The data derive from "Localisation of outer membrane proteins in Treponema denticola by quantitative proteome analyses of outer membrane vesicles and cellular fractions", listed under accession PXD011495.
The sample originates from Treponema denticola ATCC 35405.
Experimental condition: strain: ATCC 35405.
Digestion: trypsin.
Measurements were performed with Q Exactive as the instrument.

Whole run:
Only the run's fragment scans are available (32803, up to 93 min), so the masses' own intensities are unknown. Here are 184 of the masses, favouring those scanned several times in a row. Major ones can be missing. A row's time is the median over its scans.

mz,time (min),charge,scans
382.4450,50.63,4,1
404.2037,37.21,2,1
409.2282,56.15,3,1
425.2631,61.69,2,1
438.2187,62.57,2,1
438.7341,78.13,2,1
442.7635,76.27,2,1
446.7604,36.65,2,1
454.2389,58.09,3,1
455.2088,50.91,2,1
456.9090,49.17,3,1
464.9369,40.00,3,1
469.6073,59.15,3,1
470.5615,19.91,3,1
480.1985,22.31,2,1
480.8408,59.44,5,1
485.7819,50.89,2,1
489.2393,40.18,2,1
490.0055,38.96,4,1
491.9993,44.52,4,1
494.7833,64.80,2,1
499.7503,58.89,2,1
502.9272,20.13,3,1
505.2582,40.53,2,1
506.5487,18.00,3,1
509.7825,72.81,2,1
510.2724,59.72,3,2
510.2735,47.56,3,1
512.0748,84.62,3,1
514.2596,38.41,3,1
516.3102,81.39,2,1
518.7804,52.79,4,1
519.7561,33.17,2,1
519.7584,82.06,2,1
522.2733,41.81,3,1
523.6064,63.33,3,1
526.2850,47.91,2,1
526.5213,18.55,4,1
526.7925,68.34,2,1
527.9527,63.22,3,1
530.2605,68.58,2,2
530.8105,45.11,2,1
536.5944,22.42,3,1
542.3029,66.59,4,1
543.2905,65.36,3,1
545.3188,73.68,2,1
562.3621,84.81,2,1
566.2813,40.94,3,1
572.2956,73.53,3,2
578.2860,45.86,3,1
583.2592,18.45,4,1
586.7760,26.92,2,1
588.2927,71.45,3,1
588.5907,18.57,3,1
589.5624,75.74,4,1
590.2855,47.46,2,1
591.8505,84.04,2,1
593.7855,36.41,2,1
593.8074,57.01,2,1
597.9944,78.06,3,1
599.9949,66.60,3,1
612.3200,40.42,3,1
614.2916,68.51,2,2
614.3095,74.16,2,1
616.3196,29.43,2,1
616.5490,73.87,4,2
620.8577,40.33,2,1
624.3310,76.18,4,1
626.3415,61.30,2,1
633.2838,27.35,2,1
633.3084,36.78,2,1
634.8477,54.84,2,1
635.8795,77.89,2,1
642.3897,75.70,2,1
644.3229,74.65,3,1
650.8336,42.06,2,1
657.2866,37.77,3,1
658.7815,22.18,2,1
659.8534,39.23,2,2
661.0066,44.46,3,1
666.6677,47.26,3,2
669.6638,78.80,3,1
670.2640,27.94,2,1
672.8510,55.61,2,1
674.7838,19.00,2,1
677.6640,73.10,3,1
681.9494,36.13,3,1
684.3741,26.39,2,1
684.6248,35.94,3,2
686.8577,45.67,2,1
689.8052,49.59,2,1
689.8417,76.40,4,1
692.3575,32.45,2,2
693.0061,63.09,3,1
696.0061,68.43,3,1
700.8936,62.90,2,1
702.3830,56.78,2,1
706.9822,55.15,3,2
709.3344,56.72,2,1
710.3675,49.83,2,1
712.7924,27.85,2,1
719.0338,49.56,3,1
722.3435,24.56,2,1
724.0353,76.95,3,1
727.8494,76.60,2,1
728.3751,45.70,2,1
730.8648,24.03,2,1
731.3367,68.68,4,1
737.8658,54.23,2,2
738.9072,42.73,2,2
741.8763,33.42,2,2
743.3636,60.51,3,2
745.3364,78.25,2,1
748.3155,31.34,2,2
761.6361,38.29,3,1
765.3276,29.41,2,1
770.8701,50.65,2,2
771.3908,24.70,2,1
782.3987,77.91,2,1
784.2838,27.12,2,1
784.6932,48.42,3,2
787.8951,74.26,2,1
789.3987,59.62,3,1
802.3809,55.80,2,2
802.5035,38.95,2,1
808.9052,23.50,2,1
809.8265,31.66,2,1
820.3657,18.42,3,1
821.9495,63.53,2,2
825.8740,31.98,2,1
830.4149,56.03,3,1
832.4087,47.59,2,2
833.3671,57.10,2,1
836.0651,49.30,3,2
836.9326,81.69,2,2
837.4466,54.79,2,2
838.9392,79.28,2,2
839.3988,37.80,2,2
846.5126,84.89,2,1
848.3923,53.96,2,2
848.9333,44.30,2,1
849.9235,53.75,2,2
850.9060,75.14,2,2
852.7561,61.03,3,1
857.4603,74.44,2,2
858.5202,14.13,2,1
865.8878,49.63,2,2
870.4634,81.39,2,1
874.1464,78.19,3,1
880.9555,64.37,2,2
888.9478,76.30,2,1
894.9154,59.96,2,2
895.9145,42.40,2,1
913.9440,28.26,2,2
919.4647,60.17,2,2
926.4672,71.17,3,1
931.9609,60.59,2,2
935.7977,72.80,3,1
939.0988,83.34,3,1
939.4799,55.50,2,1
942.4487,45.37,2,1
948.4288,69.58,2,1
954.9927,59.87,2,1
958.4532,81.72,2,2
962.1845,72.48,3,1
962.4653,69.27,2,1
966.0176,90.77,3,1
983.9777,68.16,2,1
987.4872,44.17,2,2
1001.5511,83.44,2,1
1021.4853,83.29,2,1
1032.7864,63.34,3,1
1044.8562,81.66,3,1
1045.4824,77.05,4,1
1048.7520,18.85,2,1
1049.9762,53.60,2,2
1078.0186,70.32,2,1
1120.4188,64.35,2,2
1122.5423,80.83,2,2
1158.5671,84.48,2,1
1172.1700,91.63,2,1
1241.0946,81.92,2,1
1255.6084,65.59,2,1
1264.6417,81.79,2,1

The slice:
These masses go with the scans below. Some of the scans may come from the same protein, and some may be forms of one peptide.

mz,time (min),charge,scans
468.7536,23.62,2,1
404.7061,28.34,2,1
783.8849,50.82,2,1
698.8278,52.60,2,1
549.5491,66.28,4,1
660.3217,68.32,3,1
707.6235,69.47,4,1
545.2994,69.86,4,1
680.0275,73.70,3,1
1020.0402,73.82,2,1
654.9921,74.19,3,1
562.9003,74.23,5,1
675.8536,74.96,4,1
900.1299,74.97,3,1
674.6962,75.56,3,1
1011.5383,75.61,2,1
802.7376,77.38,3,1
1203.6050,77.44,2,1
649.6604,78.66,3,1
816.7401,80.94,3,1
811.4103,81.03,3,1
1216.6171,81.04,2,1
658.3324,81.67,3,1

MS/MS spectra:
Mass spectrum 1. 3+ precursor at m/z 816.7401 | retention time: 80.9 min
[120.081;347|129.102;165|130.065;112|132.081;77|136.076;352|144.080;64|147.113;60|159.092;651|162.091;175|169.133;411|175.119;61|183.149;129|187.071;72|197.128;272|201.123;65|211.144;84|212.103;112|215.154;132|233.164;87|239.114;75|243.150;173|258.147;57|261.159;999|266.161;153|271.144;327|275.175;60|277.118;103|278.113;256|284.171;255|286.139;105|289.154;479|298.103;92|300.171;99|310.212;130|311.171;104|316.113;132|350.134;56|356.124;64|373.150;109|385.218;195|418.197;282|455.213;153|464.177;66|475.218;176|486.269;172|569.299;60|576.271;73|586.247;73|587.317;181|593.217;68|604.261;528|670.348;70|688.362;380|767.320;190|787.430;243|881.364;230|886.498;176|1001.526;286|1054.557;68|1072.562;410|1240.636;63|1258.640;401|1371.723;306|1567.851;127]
ID: (ac)-VFEGEYNPVLWADVVTTTTHK - 0.90
Assigned peaks:
147.11  y1 +K
284.17  y2 +H
385.22  y3 +T
486.27  y4 +T
587.32  y5 +T
688.36  y6 +T
787.43  y7 +V
886.50  y8 +V
1001.53  y9 +D
1072.56  y10 +A
1258.64  y11 +W
1371.72  y12 +L
1567.85  y14 +PV
289.15  b2 +(ac)-VF
418.20  b3 +E
475.22  b4 +G
604.26  b5 +E
767.32  b6 +Y
881.36  b7 +N
129.10  y1-H2O
266.16  y2-H2O
569.30  y5-H2O
670.35  y6-H2O
1054.56  y10-H2O
1240.64  y11-H2O
271.14  b2-H2O
586.25  b5-H2O
261.16  a2
169.13  int PV-CO
187.07  int EG
197.13  int PV
201.12  int VT
212.10  int NP
239.11  int TH
277.12  int FE
278.11  int YN
286.14  int ADV
298.10  int EGE-H2O
300.17  int LW
310.21  int PVL
311.17  int NPV
316.11  int EGE
350.13  int GEY
373.15  int WAD
464.18  int GEYN
120.08  imm F
136.08  imm Y
159.09  imm W

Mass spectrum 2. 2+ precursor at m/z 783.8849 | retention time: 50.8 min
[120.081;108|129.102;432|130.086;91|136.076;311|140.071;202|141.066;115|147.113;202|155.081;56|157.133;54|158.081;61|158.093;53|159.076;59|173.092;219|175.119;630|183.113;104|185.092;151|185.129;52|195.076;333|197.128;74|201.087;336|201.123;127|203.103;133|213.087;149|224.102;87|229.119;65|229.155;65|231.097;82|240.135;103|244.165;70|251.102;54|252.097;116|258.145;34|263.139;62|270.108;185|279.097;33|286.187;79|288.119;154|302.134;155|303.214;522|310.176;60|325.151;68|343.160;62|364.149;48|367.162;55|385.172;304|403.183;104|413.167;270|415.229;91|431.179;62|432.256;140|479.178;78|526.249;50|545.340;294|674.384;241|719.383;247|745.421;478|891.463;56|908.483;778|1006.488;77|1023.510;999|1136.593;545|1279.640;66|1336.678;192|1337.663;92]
ID: ETGE(me)LDYAEIEKR - 0.90
Assigned peaks:
175.12  y1 +R
303.21  y2 +K
432.26  y3 +E
545.34  y4 +I
674.38  y5 +E
745.42  y6 +A
908.48  y7 +Y
1023.51  y8 +D
1136.59  y9 +L
1336.68  y11 +GE(me)
231.10  b2 +ET
288.12  b3 +G
431.18  b4 +E(me)
158.09  y1-NH3
286.19  y2-NH3
415.23  y3-NH3
891.46  y7-NH3
1006.49  y8-NH3
213.09  b2-H2O
270.11  b3-H2O
413.17  b4-H2O
526.25  b5-H2O
203.10  a2
403.18  a4
141.07  int TG-H2O
159.08  int TG
173.09  int GE(me)-CO
201.09  int GE(me)
201.12  int LD-CO
229.12  int LD
240.14  int EK-H2O
251.10  int DY-CO
258.15  int EK
279.10  int DY
302.13  int TGE(me)
364.15  int YAE
479.18  int DYAE
136.08  imm Y

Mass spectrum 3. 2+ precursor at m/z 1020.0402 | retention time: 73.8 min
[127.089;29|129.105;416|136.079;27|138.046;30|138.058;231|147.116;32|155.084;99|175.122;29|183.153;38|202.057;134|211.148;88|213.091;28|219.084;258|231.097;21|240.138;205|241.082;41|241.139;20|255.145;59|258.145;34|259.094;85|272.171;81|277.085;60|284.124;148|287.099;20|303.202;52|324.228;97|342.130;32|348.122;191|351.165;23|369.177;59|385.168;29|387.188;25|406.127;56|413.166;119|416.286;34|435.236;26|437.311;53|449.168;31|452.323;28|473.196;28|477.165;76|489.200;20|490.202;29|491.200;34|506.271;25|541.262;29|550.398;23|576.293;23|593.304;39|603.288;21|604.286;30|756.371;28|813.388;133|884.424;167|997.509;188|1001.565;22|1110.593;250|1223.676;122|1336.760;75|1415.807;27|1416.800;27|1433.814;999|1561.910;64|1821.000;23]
ID: AM(ox)EEKPLILLAGYSAYPR selected as M+1 - 0.99
Assigned peaks:
272.17  y2 +PR
435.24  y3 +Y
506.27  y4 +A
593.30  y5 +S
756.37  y6 +Y
813.39  y7 +G
884.42  y8 +A
997.51  y9 +L
1110.59  y10 +L
1223.68  y11 +I
1336.76  y12 +L
1433.81  y13 +P
1561.91  y14 +K
348.12  b3 +AM(ox)E
477.17  b4 +E
255.15  y2-NH3
1415.81  y13-H2O
284.12  b3-CH4SO
413.17  b4-CH4SO
541.26  b5-CH4SO
449.17  a4
231.10  int EE-CO
241.08  int EE-H2O
258.15  int EK
259.09  int EE
277.09  int M(ox)E
324.23  int PLI
369.18  int EEK-H2O
387.19  int EEK
406.13  int M(ox)EE
437.31  int PLIL
452.32  int KPLI
550.40  int PLILL
1416.80  y13-H2O 13C

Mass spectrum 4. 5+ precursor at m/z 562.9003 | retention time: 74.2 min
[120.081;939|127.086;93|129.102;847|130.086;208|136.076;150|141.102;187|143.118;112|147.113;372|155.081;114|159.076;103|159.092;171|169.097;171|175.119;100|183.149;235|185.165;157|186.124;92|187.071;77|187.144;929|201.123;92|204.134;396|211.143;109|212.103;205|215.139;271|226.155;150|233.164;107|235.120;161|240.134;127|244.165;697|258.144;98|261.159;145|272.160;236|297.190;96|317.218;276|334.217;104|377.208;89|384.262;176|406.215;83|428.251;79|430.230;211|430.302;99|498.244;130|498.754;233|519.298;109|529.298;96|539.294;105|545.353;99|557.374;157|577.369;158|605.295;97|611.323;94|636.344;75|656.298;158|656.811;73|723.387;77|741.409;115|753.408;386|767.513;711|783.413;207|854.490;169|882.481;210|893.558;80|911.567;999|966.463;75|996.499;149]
ID: KEFAEFVDKGC(cam)PLVIGGPLPHVMAAK - 0.90
Assigned peaks:
147.11  y1 +K
519.30  y5
753.41  y7 +PH
377.21  y7²⁺
539.29  y11²⁺
258.14  b2 +KE
605.30  b5 +FAE
966.46  b8 +FVD
656.30  b11²⁺ +KGC(cam)
129.10  y1-H2O
130.09  y1-NH3
201.12  y2-NH3
272.16  y3-NH3
240.13  b2-H2O
212.10  int GGP
120.08  imm F

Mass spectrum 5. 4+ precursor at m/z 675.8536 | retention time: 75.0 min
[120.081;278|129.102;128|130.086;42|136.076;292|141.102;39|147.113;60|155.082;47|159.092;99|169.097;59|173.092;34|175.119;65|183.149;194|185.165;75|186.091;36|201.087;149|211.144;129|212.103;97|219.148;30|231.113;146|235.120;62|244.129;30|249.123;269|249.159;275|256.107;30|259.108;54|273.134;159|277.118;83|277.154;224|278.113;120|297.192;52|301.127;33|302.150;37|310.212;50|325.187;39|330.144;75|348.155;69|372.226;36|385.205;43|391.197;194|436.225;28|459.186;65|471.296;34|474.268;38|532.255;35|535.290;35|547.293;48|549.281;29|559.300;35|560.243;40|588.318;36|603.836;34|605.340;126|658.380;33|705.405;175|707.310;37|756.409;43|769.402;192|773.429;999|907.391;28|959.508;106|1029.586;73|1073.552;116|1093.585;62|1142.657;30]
ID: EFAEFVDKGC(cam)PLVIGGPLPHVM(ox)AAK selected as M+2 - 0.90
Assigned peaks:
147.11  y1 +K
436.23  y4 +M(ox)AA
535.29  y5 +V
769.40  y7 +PH
385.21  y7²⁺
1093.59  y11
547.29  y11²⁺
603.84  y12²⁺ +I
559.30  y16³⁺
277.12  b2 +EF
348.16  b3 +A
129.10  y1-H2O
130.09  y1-NH3
372.23  y4-CH4SO
705.41  y7-CH4SO
1029.59  y11-CH4SO
259.11  b2-H2O
330.14  b3-H2O
459.19  b4-H2O
1073.55  b20-H2O²⁺
249.12  a2
212.10  int GGP
310.21  int PLV
325.19  int IGGP
120.08  imm F

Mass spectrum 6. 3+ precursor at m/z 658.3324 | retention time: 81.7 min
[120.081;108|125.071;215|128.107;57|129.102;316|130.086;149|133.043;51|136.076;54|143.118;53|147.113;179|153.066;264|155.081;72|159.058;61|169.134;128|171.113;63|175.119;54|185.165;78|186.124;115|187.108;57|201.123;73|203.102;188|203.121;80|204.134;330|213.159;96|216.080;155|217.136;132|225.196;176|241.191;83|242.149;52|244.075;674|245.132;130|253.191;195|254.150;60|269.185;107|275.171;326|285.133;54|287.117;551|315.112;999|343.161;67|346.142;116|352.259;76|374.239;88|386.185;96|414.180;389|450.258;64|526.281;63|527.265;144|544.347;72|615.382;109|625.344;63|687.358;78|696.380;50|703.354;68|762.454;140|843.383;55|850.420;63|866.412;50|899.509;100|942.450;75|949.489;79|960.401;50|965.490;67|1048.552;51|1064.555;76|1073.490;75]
ID: (+26)-C(cam)GAVLMVDMAHFAGLVAGK - 0.90
Assigned peaks:
147.11  y1 +K
204.13  y2 +G
275.17  y3 +A
374.24  y4 +V
544.35  y6 +GL
615.38  y7 +A
762.45  y8 +F
899.51  y9 +H
450.26  y9²⁺
244.08  b2 +(+26)-C(cam)G
315.11  b3 +A
414.18  b4 +V
527.27  b5 +L
129.10  y1-H2O
130.09  y1-NH3
186.12  y2-H2O
187.11  y2-NH3
159.06  a1
216.08  a2
287.12  a3
386.19  a4
143.12  int AV-CO
171.11  int AV
185.17  int VL-CO
213.16  int VL
217.14  int LM-CO
242.15  int AGL
245.13  int LM
285.13  int HF
346.14  int MVD
120.08  imm F
133.04  imm C(cam)

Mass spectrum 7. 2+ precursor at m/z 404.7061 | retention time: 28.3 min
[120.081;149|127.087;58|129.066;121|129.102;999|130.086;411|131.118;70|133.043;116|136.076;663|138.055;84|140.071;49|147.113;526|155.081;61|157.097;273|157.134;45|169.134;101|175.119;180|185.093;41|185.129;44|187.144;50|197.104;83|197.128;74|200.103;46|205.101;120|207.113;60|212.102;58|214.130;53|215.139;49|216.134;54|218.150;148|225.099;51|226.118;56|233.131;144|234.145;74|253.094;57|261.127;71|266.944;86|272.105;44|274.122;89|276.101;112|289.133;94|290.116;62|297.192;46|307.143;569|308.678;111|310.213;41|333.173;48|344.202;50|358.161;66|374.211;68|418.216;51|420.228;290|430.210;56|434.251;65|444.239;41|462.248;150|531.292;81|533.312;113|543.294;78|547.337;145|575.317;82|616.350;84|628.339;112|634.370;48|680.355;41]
ID: GAM(ox)ILC(cam)K - 0.99
Assigned peaks:
147.11  y1 +K
307.14  y2 +C(cam)
420.23  y3 +L
533.31  y4 +I
129.07  b2 +GA
276.10  b3 +M(ox)
129.10  y1-H2O
130.09  y1-NH3
289.13  y2-H2O
290.12  y2-NH3
616.35  y5-CH4SO
212.10  b3-CH4SO
374.21  int M(ox)IL
133.04  imm C(cam)

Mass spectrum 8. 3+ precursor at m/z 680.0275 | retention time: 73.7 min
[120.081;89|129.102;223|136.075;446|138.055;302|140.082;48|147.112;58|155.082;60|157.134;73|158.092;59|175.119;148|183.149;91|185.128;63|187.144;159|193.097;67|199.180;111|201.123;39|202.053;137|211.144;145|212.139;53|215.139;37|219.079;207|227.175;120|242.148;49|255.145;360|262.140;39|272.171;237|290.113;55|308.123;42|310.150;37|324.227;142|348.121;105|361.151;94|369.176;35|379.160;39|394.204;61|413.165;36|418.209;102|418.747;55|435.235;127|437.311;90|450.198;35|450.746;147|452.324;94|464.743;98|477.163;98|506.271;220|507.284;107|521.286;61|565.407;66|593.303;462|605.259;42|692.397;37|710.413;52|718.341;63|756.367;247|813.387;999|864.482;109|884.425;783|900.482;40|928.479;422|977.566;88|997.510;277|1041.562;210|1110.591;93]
ID: AM(ox)EEKPLILLAGYSAYPR - 0.99
Assigned peaks:
175.12  y1 +R
272.17  y2 +P
435.24  y3 +Y
506.27  y4 +A
593.30  y5 +S
756.37  y6 +Y
813.39  y7 +G
884.43  y8 +A
997.51  y9 +L
1110.59  y10 +L
219.08  b2 +AM(ox)
348.12  b3 +E
477.16  b4 +E
605.26  b5 +K
928.48  b8 +PLI
464.74  b8²⁺
1041.56  b9 +L
521.29  b9²⁺
158.09  y1-NH3
255.15  y2-NH3
418.21  y3-NH3
155.08  b2-CH4SO
413.17  b4-CH4SO
864.48  b8-CH4SO
977.57  b9-CH4SO
900.48  a8
157.13  int LA-CO
183.15  int PL-CO
185.13  int LA
199.18  int LI-CO
211.14  int PL
227.18  int LI
242.15  int LAG
290.11  int GYS-H2O
308.12  int GYS
324.23  int PLI
379.16  int AGYS
437.31  int PLIL
452.32  int KPLI
136.08  imm Y

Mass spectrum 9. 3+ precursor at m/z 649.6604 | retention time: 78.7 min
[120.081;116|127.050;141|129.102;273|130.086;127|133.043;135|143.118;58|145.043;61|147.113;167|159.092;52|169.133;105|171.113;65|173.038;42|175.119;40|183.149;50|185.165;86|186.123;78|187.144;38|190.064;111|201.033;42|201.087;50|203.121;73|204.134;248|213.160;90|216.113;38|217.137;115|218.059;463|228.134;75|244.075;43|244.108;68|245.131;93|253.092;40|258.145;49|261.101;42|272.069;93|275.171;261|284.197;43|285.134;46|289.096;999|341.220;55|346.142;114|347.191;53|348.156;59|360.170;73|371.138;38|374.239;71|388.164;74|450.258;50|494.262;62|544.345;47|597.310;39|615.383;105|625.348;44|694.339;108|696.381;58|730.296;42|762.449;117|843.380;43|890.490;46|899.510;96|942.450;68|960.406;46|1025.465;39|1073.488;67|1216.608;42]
Against scan 6, this peptide measures about 26.02 Da lighter. Recurring here: that scan's y2, y3, y4, y6, y7, y8, y9 and y9²⁺. Shifted by that mass: scan 6's b2 to 218.06, b3 to 289.10, b4 to 388.16.
ID: C(cam)GAVLMVDMAHFAGLVAGK - 0.99
Assigned peaks:
147.11  y1 +K
204.13  y2 +G
275.17  y3 +A
374.24  y4 +V
544.35  y6 +GL
615.38  y7 +A
762.45  y8 +F
899.51  y9 +H
450.26  y9²⁺
1216.61  y12 +DMA
218.06  b2 +C(cam)G
289.10  b3 +A
388.16  b4 +V
129.10  y1-H2O
130.09  y1-NH3
186.12  y2-H2O
258.15  y3-NH3
133.04  a1
190.06  a2
261.10  a3
360.17  a4
143.12  int AV-CO
171.11  int AV
185.17  int VL-CO
213.16  int VL
217.14  int LM-CO
228.13  int GAV
245.13  int LM
284.20  int AVL
285.13  int HF
341.22  int GAVL
346.14  int MVD
120.08  imm F

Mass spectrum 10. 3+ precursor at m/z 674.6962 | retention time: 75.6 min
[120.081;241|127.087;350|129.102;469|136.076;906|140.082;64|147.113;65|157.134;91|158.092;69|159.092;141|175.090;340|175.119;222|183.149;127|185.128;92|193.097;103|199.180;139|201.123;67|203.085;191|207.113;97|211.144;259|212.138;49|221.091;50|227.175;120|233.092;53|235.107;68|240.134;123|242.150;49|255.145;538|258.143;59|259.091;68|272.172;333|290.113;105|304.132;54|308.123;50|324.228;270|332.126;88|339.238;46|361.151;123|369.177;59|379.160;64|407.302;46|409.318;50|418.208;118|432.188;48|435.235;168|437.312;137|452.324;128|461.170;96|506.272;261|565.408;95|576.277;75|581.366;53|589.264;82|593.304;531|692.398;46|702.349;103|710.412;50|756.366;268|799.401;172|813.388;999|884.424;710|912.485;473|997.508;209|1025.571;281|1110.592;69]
Against scan 8, this peptide measures about 15.99 Da lighter. Shared peaks include that scan's y3, y4, y5, y6, y7, y8, y9 and y10. Shifted by that mass: that scan's b2 to 203.09, b3 to 332.13, b4 to 461.17, b5 to 589.26, b8 to 912.49.
ID: AMEEKPLILLAGYSAYPR - 0.99
Assigned peaks:
175.12  y1 +R
272.17  y2 +P
435.24  y3 +Y
506.27  y4 +A
593.30  y5 +S
756.37  y6 +Y
813.39  y7 +G
884.42  y8 +A
997.51  y9 +L
1110.59  y10 +L
203.09  b2 +AM
332.13  b3 +E
461.17  b4 +E
589.26  b5 +K
799.40  b7 +PL
912.49  b8 +I
1025.57  b9 +L
158.09  y1-NH3
255.15  y2-NH3
418.21  y3-NH3
576.28  y5-NH3
175.09  a2
304.13  a3
157.13  int LA-CO
183.15  int PL-CO
185.13  int LA
193.10  int GY-CO
199.18  int LI-CO
207.11  int AY-CO
211.14  int PL
221.09  int GY
227.18  int LI
235.11  int AY
240.13  int EK-H2O
242.15  int LAG
258.14  int EK
259.09  int EE
290.11  int GYS-H2O
308.12  int GYS
324.23  int PLI
339.24  int KPL
379.16  int AGYS
437.31  int PLIL
452.32  int KPLI
136.08  imm Y

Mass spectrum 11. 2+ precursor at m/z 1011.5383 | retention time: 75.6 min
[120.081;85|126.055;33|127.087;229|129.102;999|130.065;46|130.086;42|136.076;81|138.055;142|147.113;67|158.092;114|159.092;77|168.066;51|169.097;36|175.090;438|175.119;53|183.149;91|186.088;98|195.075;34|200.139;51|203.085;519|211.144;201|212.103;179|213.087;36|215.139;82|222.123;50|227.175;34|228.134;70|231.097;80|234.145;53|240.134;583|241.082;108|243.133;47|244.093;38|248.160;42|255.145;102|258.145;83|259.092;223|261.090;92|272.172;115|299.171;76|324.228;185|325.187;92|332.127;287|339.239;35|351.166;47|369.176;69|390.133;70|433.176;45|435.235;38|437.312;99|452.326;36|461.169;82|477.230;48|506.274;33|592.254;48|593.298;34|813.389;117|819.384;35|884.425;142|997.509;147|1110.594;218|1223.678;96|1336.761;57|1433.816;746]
Same neutral mass as scan 10, in a different charge state and at about the same time. Shared peaks include scan 10's y2, y3, y4, y5, y7, y8, y9 and y10.
ID: AMEEKPLILLAGYSAYPR - 0.99
Assigned peaks:
175.12  y1 +R
272.17  y2 +P
435.24  y3 +Y
506.27  y4 +A
593.30  y5 +S
813.39  y7 +GY
884.43  y8 +A
997.51  y9 +L
1110.59  y10 +L
1223.68  y11 +I
1336.76  y12 +L
1433.82  y13 +P
203.09  b2 +AM
332.13  b3 +E
461.17  b4 +E
158.09  y1-NH3
255.15  y2-NH3
175.09  a2
433.18  a4
183.15  int PL-CO
211.14  int PL
227.18  int LI
231.10  int EE-CO
240.13  int EK-H2O
241.08  int EE-H2O
258.15  int EK
259.09  int EE
261.09  int ME
324.23  int PLI
339.24  int KPL
390.13  int MEE
437.31  int PLIL
452.33  int KPLI
136.08  imm Y

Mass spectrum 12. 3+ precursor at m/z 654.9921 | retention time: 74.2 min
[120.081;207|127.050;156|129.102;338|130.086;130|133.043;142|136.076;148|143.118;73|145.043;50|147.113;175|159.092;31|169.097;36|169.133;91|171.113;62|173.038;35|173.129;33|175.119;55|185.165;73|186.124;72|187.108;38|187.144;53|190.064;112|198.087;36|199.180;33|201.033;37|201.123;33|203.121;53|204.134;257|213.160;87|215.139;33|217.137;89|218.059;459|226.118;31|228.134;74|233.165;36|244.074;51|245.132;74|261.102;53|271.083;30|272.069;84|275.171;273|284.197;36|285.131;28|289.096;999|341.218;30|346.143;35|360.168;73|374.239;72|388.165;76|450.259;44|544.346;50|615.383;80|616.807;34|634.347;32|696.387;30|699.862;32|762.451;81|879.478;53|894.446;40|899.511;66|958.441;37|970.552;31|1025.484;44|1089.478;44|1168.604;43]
Relative to scan 9, this peptide measures about 16.00 Da heavier. Recurring here: scan 9's y2, y3, y4, y6, y7, y8, y9 and y9²⁺.
ID: C(cam)GAVLMVDM(ox)AHFAGLVAGK - 0.85 / C(cam)GAVLM(ox)VDMAHFAGLVAGK - 0.15
Assigned peaks (top candidate):
147.11  y1 +K
204.13  y2 +G
275.17  y3 +A
374.24  y4 +V
544.35  y6 +GL
615.38  y7 +A
762.45  y8 +F
899.51  y9 +H
450.26  y9²⁺
970.55  y10 +A
616.81  y12²⁺ +DM(ox)
218.06  b2 +C(cam)G
289.10  b3 +A
388.17  b4 +V
129.10  y1-H2O
130.09  y1-NH3
186.12  y2-H2O
187.11  y2-NH3
1168.60  y12-CH4SO
271.08  b3-H2O
133.04  a1
190.06  a2
261.10  a3
360.17  a4
143.12  int AV-CO
171.11  int AV
185.17  int VL-CO
213.16  int VL
217.14  int LM-CO
228.13  int GAV
245.13  int LM
284.20  int AVL
341.22  int GAVL
346.14  int MVD
120.08  imm F

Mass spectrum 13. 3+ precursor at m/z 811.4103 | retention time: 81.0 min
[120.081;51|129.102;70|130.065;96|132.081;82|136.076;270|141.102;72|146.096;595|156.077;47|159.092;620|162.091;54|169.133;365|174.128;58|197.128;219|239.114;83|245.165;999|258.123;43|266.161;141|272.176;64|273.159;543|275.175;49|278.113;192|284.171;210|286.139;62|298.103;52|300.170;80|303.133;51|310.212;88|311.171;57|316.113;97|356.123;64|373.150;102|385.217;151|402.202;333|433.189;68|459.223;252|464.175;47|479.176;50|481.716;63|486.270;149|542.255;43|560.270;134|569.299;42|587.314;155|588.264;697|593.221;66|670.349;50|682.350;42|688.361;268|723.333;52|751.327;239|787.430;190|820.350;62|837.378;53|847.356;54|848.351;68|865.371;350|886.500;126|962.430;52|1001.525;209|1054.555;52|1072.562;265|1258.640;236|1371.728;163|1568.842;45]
Relative to scan 1, the neutral mass is about 15.99 Da lighter. Recurring here: scan 1's y5, y6, y7, y8, y9, y10, y11 and y12. Moved by the same mass: scan 1's b2 to 273.16, b3 to 402.20, b4 to 459.22, b5 to 588.26, b6 to 751.33.
ID: (+26)-VFEGEYNPVLWADVVTTTTHK - 0.90
Assigned peaks:
284.17  y2 +HK
385.22  y3 +T
486.27  y4 +T
587.31  y5 +T
688.36  y6 +T
787.43  y7 +V
886.50  y8 +V
1001.53  y9 +D
1072.56  y10 +A
1258.64  y11 +W
1371.73  y12 +L
273.16  b2 +(+26)-VF
402.20  b3 +E
459.22  b4 +G
588.26  b5 +E
751.33  b6 +Y
865.37  b7 +N
962.43  b8 +P
129.10  y1-H2O
266.16  y2-H2O
569.30  y5-H2O
670.35  y6-H2O
1054.56  y10-H2O
847.36  b7-H2O
848.35  b7-NH3
245.17  a2
560.27  a5
723.33  a6
837.38  a7
169.13  int PV-CO
197.13  int PV
239.11  int TH
258.12  int WA
272.18  int LW-CO
278.11  int YN
286.14  int ADV
298.10  int EGE-H2O
300.17  int LW
310.21  int PVL
311.17  int NPV
316.11  int EGE
373.15  int WAD
464.18  int GEYN
479.18  int EGEY
120.08  imm F
136.08  imm Y
159.09  imm W

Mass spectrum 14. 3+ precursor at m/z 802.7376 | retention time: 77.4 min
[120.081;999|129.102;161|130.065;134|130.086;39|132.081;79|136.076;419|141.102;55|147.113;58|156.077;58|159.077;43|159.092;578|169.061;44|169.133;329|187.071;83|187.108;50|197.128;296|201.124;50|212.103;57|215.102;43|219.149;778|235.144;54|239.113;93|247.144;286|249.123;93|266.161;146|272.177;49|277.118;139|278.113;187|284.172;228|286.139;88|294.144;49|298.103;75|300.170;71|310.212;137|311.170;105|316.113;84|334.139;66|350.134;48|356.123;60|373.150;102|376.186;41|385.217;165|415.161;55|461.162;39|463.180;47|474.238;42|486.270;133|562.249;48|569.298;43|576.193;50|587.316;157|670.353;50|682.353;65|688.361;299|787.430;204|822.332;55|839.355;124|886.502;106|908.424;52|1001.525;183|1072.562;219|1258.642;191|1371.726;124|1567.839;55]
Against scan 13, this peptide measures about 26.02 Da lighter. Shared peaks include scan 13's y5, y6, y7, y8, y9, y10, y11 and y12. Moved by the same mass: scan 13's b2 to 247.14, b3 to 376.19, b5 to 562.25, b7 to 839.36.
ID: VFEGEYNPVLWADVVTTTTHK - 0.99
Assigned peaks:
147.11  y1 +K
284.17  y2 +H
385.22  y3 +T
486.27  y4 +T
587.32  y5 +T
688.36  y6 +T
787.43  y7 +V
886.50  y8 +V
1001.53  y9 +D
1072.56  y10 +A
1258.64  y11 +W
1371.73  y12 +L
1567.84  y14 +PV
247.14  b2 +VF
376.19  b3 +E
562.25  b5 +GE
839.36  b7 +YN
129.10  y1-H2O
130.09  y1-NH3
266.16  y2-H2O
569.30  y5-H2O
670.35  y6-H2O
822.33  b7-NH3
219.15  a2
159.08  int EG-CO
169.06  int EG-H2O
169.13  int PV-CO
187.07  int EG
187.11  int DV-CO
197.13  int PV
201.12  int VT
212.10  int NP
215.10  int DV
239.11  int TH
249.12  int FE-CO
272.18  int LW-CO
277.12  int FE
278.11  int YN
286.14  int ADV
298.10  int EGE-H2O
300.17  int LW
310.21  int PVL
311.17  int NPV
316.11  int EGE
334.14  int FEG
350.13  int GEY
373.15  int WAD
463.18  int FEGE
682.35  int PVLWAD
120.08  imm F
136.08  imm Y
159.09  imm W

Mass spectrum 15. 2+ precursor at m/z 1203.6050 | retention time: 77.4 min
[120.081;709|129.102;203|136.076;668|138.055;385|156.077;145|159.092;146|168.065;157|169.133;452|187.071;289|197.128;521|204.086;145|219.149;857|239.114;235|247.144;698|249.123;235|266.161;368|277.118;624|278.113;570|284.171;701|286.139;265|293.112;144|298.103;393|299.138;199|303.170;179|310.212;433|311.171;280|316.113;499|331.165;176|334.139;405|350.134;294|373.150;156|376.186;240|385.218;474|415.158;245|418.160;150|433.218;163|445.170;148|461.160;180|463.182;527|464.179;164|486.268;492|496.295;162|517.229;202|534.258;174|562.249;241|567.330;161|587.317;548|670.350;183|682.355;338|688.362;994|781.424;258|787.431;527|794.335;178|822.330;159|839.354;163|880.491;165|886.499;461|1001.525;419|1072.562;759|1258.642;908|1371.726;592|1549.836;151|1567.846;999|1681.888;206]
The same neutral mass as scan 14, at another charge and at about the same time. Recurring here: that scan's y6, y7, y8, y9, y10, y11, y12 and y14.
ID: VFEGEYNPVLWADVVTTTTHK - 0.99
Assigned peaks:
284.17  y2 +HK
385.22  y3 +T
486.27  y4 +T
587.32  y5 +T
688.36  y6 +T
787.43  y7 +V
886.50  y8 +V
1001.53  y9 +D
1072.56  y10 +A
1258.64  y11 +W
1371.73  y12 +L
1567.85  y14 +PV
1681.89  y15 +N
247.14  b2 +VF
376.19  b3 +E
562.25  b5 +GE
839.35  b7 +YN
129.10  y1-H2O
266.16  y2-H2O
670.35  y6-H2O
1549.84  y14-H2O
822.33  b7-NH3
219.15  a2
534.26  a5
169.13  int PV-CO
187.07  int EG
197.13  int PV
239.11  int TH
249.12  int FE-CO
277.12  int FE
278.11  int YN
286.14  int ADV
293.11  int EY
298.10  int EGE-H2O
310.21  int PVL
311.17  int NPV
316.11  int EGE
334.14  int FEG
350.13  int GEY
373.15  int WAD
463.18  int FEGE
464.18  int GEYN
496.30  int PVLW
567.33  int PVLWA
682.36  int PVLWAD
120.08  imm F
136.08  imm Y
159.09  imm W

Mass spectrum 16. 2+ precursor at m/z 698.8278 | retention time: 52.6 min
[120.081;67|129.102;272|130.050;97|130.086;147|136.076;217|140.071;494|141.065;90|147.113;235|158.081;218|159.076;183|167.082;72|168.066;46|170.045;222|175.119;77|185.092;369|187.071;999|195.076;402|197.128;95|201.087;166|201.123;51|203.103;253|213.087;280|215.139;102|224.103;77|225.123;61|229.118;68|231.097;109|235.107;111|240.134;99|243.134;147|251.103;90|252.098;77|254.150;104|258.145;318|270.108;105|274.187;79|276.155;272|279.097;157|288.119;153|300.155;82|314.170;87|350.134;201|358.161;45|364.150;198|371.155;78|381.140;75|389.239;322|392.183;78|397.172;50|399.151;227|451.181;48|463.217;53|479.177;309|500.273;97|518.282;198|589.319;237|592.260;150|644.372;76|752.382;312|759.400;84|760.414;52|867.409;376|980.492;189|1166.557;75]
Compared with scan 2, this peptide measures about 170.11 Da lighter. Shared peaks include scan 2's b2 and b3. Moved by the same mass: scan 2's y11 to 1166.56 (y10 here).
ID: ETGELDYAEIEK - 0.99
Assigned peaks:
147.11  y1 +K
276.16  y2 +E
389.24  y3 +I
518.28  y4 +E
589.32  y5 +A
752.38  y6 +Y
867.41  y7 +D
980.49  y8 +L
1166.56  y10 +GE
231.10  b2 +ET
288.12  b3 +G
129.10  y1-H2O
130.09  y1-NH3
258.15  y2-H2O
500.27  y4-H2O
213.09  b2-H2O
270.11  b3-H2O
399.15  b4-H2O
203.10  a2
300.16  int GEL
314.17  int AEI
350.13  int DYA
358.16  int ELD
364.15  int YAE
392.18  int LDY
463.22  int LDYA
479.18  int DYAE
136.08  imm Y

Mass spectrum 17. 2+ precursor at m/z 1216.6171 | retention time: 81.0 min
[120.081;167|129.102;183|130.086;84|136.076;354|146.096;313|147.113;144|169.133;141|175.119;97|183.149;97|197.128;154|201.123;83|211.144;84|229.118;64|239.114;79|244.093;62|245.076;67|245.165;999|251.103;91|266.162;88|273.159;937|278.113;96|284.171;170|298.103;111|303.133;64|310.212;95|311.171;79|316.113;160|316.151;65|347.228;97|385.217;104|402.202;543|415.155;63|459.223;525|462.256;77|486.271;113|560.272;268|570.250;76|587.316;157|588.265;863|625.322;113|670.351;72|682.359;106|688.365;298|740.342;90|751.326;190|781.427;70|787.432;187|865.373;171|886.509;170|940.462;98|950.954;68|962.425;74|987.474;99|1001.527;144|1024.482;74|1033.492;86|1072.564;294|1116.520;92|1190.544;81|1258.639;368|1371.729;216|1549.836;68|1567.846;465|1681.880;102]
The same neutral mass as scan 13, in a different charge state and at about the same time. The peaks in common include that scan's y5, y6, y7, y8, y9, y10, y11 and y12.
ID: (+26)-VFEGEYNPVLWADVVTTTTHK - 0.90
Assigned peaks:
147.11  y1 +K
284.17  y2 +H
385.22  y3 +T
486.27  y4 +T
587.32  y5 +T
688.37  y6 +T
787.43  y7 +V
886.51  y8 +V
1001.53  y9 +D
1072.56  y10 +A
1258.64  y11 +W
1371.73  y12 +L
1567.85  y14 +PV
1681.88  y15 +N
273.16  b2 +(+26)-VF
402.20  b3 +E
459.22  b4 +G
588.27  b5 +E
751.33  b6 +Y
865.37  b7 +N
962.43  b8 +P
129.10  y1-H2O
130.09  y1-NH3
266.16  y2-H2O
670.35  y6-H2O
1549.84  y14-H2O
570.25  b5-H2O
245.17  a2
560.27  a5
169.13  int PV-CO
197.13  int PV
201.12  int VT
239.11  int TH
278.11  int YN
298.10  int EGE-H2O
310.21  int PVL
311.17  int NPV
316.11  int EGE
682.36  int PVLWAD
120.08  imm F
136.08  imm Y

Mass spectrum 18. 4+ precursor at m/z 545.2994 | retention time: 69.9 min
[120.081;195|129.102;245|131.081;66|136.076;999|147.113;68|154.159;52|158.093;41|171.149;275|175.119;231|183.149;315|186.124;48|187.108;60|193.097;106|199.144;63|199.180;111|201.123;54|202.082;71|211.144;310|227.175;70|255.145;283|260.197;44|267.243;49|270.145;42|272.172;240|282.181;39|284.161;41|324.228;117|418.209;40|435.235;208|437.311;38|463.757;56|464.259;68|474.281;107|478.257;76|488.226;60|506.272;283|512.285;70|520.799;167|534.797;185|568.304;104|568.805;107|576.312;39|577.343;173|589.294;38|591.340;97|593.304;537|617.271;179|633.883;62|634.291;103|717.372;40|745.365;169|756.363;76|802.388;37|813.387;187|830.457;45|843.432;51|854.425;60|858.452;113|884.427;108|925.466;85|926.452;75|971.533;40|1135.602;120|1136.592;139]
Relative to scan 10, the neutral mass is about 156.10 Da heavier. Shared peaks include scan 10's y1, y2, y3, y4, y5, y6, y7 and y8. Shifted by that mass: that scan's b3 to 488.23 (b4 here), b4 to 617.27 (b5 here), b5 to 745.37 (b6 here).
ID: RAMEEKPLILLAGYSAYPR - 0.99
Assigned peaks:
175.12  y1 +R
272.17  y2 +P
435.24  y3 +Y
506.27  y4 +A
593.30  y5 +S
756.36  y6 +Y
813.39  y7 +G
884.43  y8 +A
488.23  b4
617.27  b5 +E
745.37  b6 +K
478.26  b8²⁺ +PL
534.80  b9²⁺ +I
591.34  b10²⁺ +L
158.09  y1-NH3
255.15  y2-NH3
418.21  y3-NH3
717.37  a6
183.15  int PL-CO
199.18  int LI-CO
211.14  int PL
227.18  int LI
324.23  int PLI
437.31  int PLIL
136.08  imm Y

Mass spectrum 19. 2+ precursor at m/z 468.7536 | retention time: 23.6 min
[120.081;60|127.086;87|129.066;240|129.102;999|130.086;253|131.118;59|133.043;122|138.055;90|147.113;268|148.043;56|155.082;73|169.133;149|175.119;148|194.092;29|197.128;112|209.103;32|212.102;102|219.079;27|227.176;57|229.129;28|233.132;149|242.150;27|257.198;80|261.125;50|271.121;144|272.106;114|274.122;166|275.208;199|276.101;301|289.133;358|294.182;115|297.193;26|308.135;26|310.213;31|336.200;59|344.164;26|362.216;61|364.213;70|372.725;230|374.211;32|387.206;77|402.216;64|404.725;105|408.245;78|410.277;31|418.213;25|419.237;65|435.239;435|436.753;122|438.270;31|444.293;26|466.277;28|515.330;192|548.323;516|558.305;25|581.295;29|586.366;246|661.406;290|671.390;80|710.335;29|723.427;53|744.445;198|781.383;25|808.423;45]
Relative to scan 7, the neutral mass is about 128.10 Da heavier. Recurring here: scan 7's b2, b3 and y1. Shifted by that mass: that scan's y2 to 435.24 (y3 here), y3 to 548.32 (y4 here), y4 to 661.41 (y5 here).
ID: GAM(ox)ILC(cam)KK - 0.99
Assigned peaks:
147.11  y1 +K
275.21  y2 +K
435.24  y3 +C(cam)
548.32  y4 +L
661.41  y5 +I
404.73  y6²⁺ +M(ox)
129.07  b2 +GA
276.10  b3 +M(ox)
129.10  y1-H2O
130.09  y1-NH3
257.20  y2-H2O
418.21  y3-NH3
744.45  y6-CH4SO
372.73  y6-CH4SO²⁺
212.10  b3-CH4SO
438.27  b5-CH4SO
436.75  p-CH4SO²⁺
374.21  int M(ox)IL
387.21  int ILC(cam)
402.22  int LC(cam)K
133.04  imm C(cam)

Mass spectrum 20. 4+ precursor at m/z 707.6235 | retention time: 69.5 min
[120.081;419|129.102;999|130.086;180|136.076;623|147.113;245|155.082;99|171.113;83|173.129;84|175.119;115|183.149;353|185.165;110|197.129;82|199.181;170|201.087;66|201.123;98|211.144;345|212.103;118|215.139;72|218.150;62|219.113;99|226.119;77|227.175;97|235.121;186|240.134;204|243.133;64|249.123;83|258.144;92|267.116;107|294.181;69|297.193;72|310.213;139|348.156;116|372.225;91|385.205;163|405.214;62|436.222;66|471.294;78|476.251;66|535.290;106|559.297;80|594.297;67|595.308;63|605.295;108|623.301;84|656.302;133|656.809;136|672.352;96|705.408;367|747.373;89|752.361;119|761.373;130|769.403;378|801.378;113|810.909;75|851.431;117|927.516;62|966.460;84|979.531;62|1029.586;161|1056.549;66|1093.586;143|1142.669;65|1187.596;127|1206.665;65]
ID: KEFAEFVDKGC(cam)PLVIGGPLPHVM(ox)AAK selected as M+1 - 0.99
Assigned peaks:
147.11  y1 +K
218.15  y2 +A
436.22  y4 +M(ox)A
535.29  y5 +V
672.35  y6 +H
769.40  y7 +P
385.21  y7²⁺
979.53  y9 +PL
1093.59  y11 +GG
1206.67  y12 +I
258.14  b2 +KE
405.21  b3 +F
476.25  b4 +A
605.30  b5 +E
752.36  b6 +F
851.43  b7 +V
966.46  b8 +D
656.30  b11²⁺ +KGC(cam)
761.37  b13²⁺ +PL
810.91  b14²⁺ +V
129.10  y1-H2O
130.09  y1-NH3
201.12  y2-NH3
372.23  y4-CH4SO
471.29  y5-CH4SO
705.41  y7-CH4SO
1029.59  y11-CH4SO
1142.67  y12-CH4SO
240.13  b2-H2O
212.10  int GGP
310.21  int PLV
348.16  int EFA
623.30  int PHVM(ox)AA
120.08  imm F
656.81  b11²⁺ 13C

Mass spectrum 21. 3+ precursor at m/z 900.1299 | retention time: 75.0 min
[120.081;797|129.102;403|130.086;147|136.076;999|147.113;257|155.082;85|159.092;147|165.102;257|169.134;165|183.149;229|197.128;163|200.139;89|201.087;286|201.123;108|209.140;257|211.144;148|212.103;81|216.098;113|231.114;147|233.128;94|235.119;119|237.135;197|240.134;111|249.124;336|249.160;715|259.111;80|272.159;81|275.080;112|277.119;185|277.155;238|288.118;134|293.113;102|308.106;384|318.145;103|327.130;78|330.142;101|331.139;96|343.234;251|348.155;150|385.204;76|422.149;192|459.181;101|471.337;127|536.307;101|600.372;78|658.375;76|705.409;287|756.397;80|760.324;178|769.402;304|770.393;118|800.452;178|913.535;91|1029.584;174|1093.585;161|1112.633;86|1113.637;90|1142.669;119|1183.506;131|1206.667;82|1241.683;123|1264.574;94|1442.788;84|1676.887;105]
ID: EFAEFVDKGC(cam)PLVIGGPLPHVM(ox)AAK - 0.90
Assigned peaks:
147.11  y1 +K
769.40  y7
385.20  y7²⁺
1093.59  y11
1206.67  y12 +I
277.12  b2 +EF
348.16  b3 +A
1183.51  b10
129.10  y1-H2O
130.09  y1-NH3
200.14  y2-H2O
201.12  y2-NH3
272.16  y3-NH3
705.41  y7-CH4SO
1029.58  y11-CH4SO
1142.67  y12-CH4SO
259.11  b2-H2O
330.14  b3-H2O
249.12  a2
212.10  int GGP
120.08  imm F

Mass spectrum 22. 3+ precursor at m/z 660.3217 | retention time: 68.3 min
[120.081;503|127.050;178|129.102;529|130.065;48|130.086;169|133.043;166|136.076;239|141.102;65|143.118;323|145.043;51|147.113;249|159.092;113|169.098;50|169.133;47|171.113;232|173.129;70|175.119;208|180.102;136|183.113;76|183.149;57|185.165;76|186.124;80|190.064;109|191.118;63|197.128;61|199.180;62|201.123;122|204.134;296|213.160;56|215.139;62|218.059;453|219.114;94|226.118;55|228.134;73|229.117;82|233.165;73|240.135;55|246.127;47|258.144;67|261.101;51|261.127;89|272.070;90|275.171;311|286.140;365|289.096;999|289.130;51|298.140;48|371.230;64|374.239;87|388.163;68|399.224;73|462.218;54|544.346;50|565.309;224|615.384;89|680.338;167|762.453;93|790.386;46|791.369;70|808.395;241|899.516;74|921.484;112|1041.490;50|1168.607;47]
Compared with scan 12, this peptide measures about 15.99 Da heavier. Recurring here: scan 12's y1, y2, y3, y4, y6, y7, y8 and y9.
ID: C(cam)GAVLM(ox)VDM(ox)AHFAGLVAGK - 0.99
Assigned peaks:
147.11  y1 +K
204.13  y2 +G
275.17  y3 +A
374.24  y4 +V
544.35  y6 +GL
615.38  y7 +A
762.45  y8 +F
899.52  y9 +H
218.06  b2 +C(cam)G
289.10  b3 +A
388.16  b4 +V
129.10  y1-H2O
130.09  y1-NH3
186.12  y2-H2O
258.14  y3-NH3
1168.61  y12-CH4SO
133.04  a1
190.06  a2
261.10  a3
143.12  int AV-CO
171.11  int AV
185.17  int VL-CO
191.12  int FA-CO
213.16  int VL
219.11  int FA
228.13  int GAV
261.13  int LM(ox)
120.08  imm F

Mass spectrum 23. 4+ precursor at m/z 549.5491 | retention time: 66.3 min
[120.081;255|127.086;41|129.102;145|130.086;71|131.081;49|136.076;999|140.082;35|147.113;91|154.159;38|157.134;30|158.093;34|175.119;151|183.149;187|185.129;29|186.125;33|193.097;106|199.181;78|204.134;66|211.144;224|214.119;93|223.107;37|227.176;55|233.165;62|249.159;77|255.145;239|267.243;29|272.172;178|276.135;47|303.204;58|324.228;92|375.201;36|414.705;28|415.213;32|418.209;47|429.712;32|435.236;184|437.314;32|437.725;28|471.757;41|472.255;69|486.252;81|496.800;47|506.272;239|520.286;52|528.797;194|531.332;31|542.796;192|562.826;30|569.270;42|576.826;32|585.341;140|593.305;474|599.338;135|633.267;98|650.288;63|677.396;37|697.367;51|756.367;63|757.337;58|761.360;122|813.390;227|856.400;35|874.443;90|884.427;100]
ID: RAM(ox)EEKPLILLAGYSAYPR selected as M+1 - 0.99
Assigned peaks:
175.12  y1 +R
272.17  y2 +P
435.24  y3 +Y
506.27  y4 +A
593.31  y5 +S
756.37  y6 +Y
813.39  y7 +G
884.43  y8 +A
633.27  b5
761.36  b6 +K
429.71  b7²⁺ +P
486.25  b8²⁺ +L
542.80  b9²⁺ +I
599.34  b10²⁺ +L
158.09  y1-NH3
255.15  y2-NH3
418.21  y3-NH3
569.27  b5-CH4SO
697.37  b6-CH4SO
157.13  int LA-CO
183.15  int PL-CO
185.13  int LA
199.18  int LI-CO
211.14  int PL
227.18  int LI
324.23  int PLI
437.31  int PLIL
136.08  imm Y

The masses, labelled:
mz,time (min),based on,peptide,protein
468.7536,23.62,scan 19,GAM(ox)ILC(cam)KK,glyA
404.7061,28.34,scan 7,GAM(ox)ILC(cam)K,glyA
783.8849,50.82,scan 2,ETGE(me)LDYAEIEKR,glyA
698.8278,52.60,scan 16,ETGELDYAEIEK,glyA
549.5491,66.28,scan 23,RAM(ox)EEKPLILLAGYSAYPR selected as M+1,glyA
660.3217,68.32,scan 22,C(cam)GAVLM(ox)VDM(ox)AHFAGLVAGK,glyA
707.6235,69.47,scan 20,KEFAEFVDKGC(cam)PLVIGGPLPHVM(ox)AAK selected as M+1,glyA
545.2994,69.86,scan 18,RAMEEKPLILLAGYSAYPR,glyA
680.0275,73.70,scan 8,AM(ox)EEKPLILLAGYSAYPR,glyA
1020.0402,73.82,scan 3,AM(ox)EEKPLILLAGYSAYPR selected as M+1,glyA
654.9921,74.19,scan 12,C(cam)GAVLMVDM(ox)AHFAGLVAGK (site uncertain),glyA
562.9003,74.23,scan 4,KEFAEFVDKGC(cam)PLVIGGPLPHVMAAK,glyA
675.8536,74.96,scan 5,EFAEFVDKGC(cam)PLVIGGPLPHVM(ox)AAK selected as M+2,glyA
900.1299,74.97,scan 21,EFAEFVDKGC(cam)PLVIGGPLPHVM(ox)AAK,glyA
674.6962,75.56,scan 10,AMEEKPLILLAGYSAYPR,glyA
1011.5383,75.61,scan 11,AMEEKPLILLAGYSAYPR,glyA
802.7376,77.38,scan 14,VFEGEYNPVLWADVVTTTTHK,glyA
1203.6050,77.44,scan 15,VFEGEYNPVLWADVVTTTTHK,glyA
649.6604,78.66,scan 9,C(cam)GAVLMVDMAHFAGLVAGK,glyA
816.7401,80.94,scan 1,(ac)-VFEGEYNPVLWADVVTTTTHK,glyA
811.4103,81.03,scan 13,(+26)-VFEGEYNPVLWADVVTTTTHK,glyA
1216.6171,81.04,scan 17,(+26)-VFEGEYNPVLWADVVTTTTHK,glyA
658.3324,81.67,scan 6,(+26)-C(cam)GAVLMVDMAHFAGLVAGK,glyA

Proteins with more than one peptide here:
- Scans 1, 2, 3, 4, 5, 6, 7, 8, 9, 10, 11, 12, 13, 14, 15, 16, 17, 18, 19, 20, 21, 22 and 23: 10 peptides of Serine hydroxymethyltransferase (glyA, Q73JA7). These scans cover residues 211-241, 255-294 and 301-333 of its 506 residues.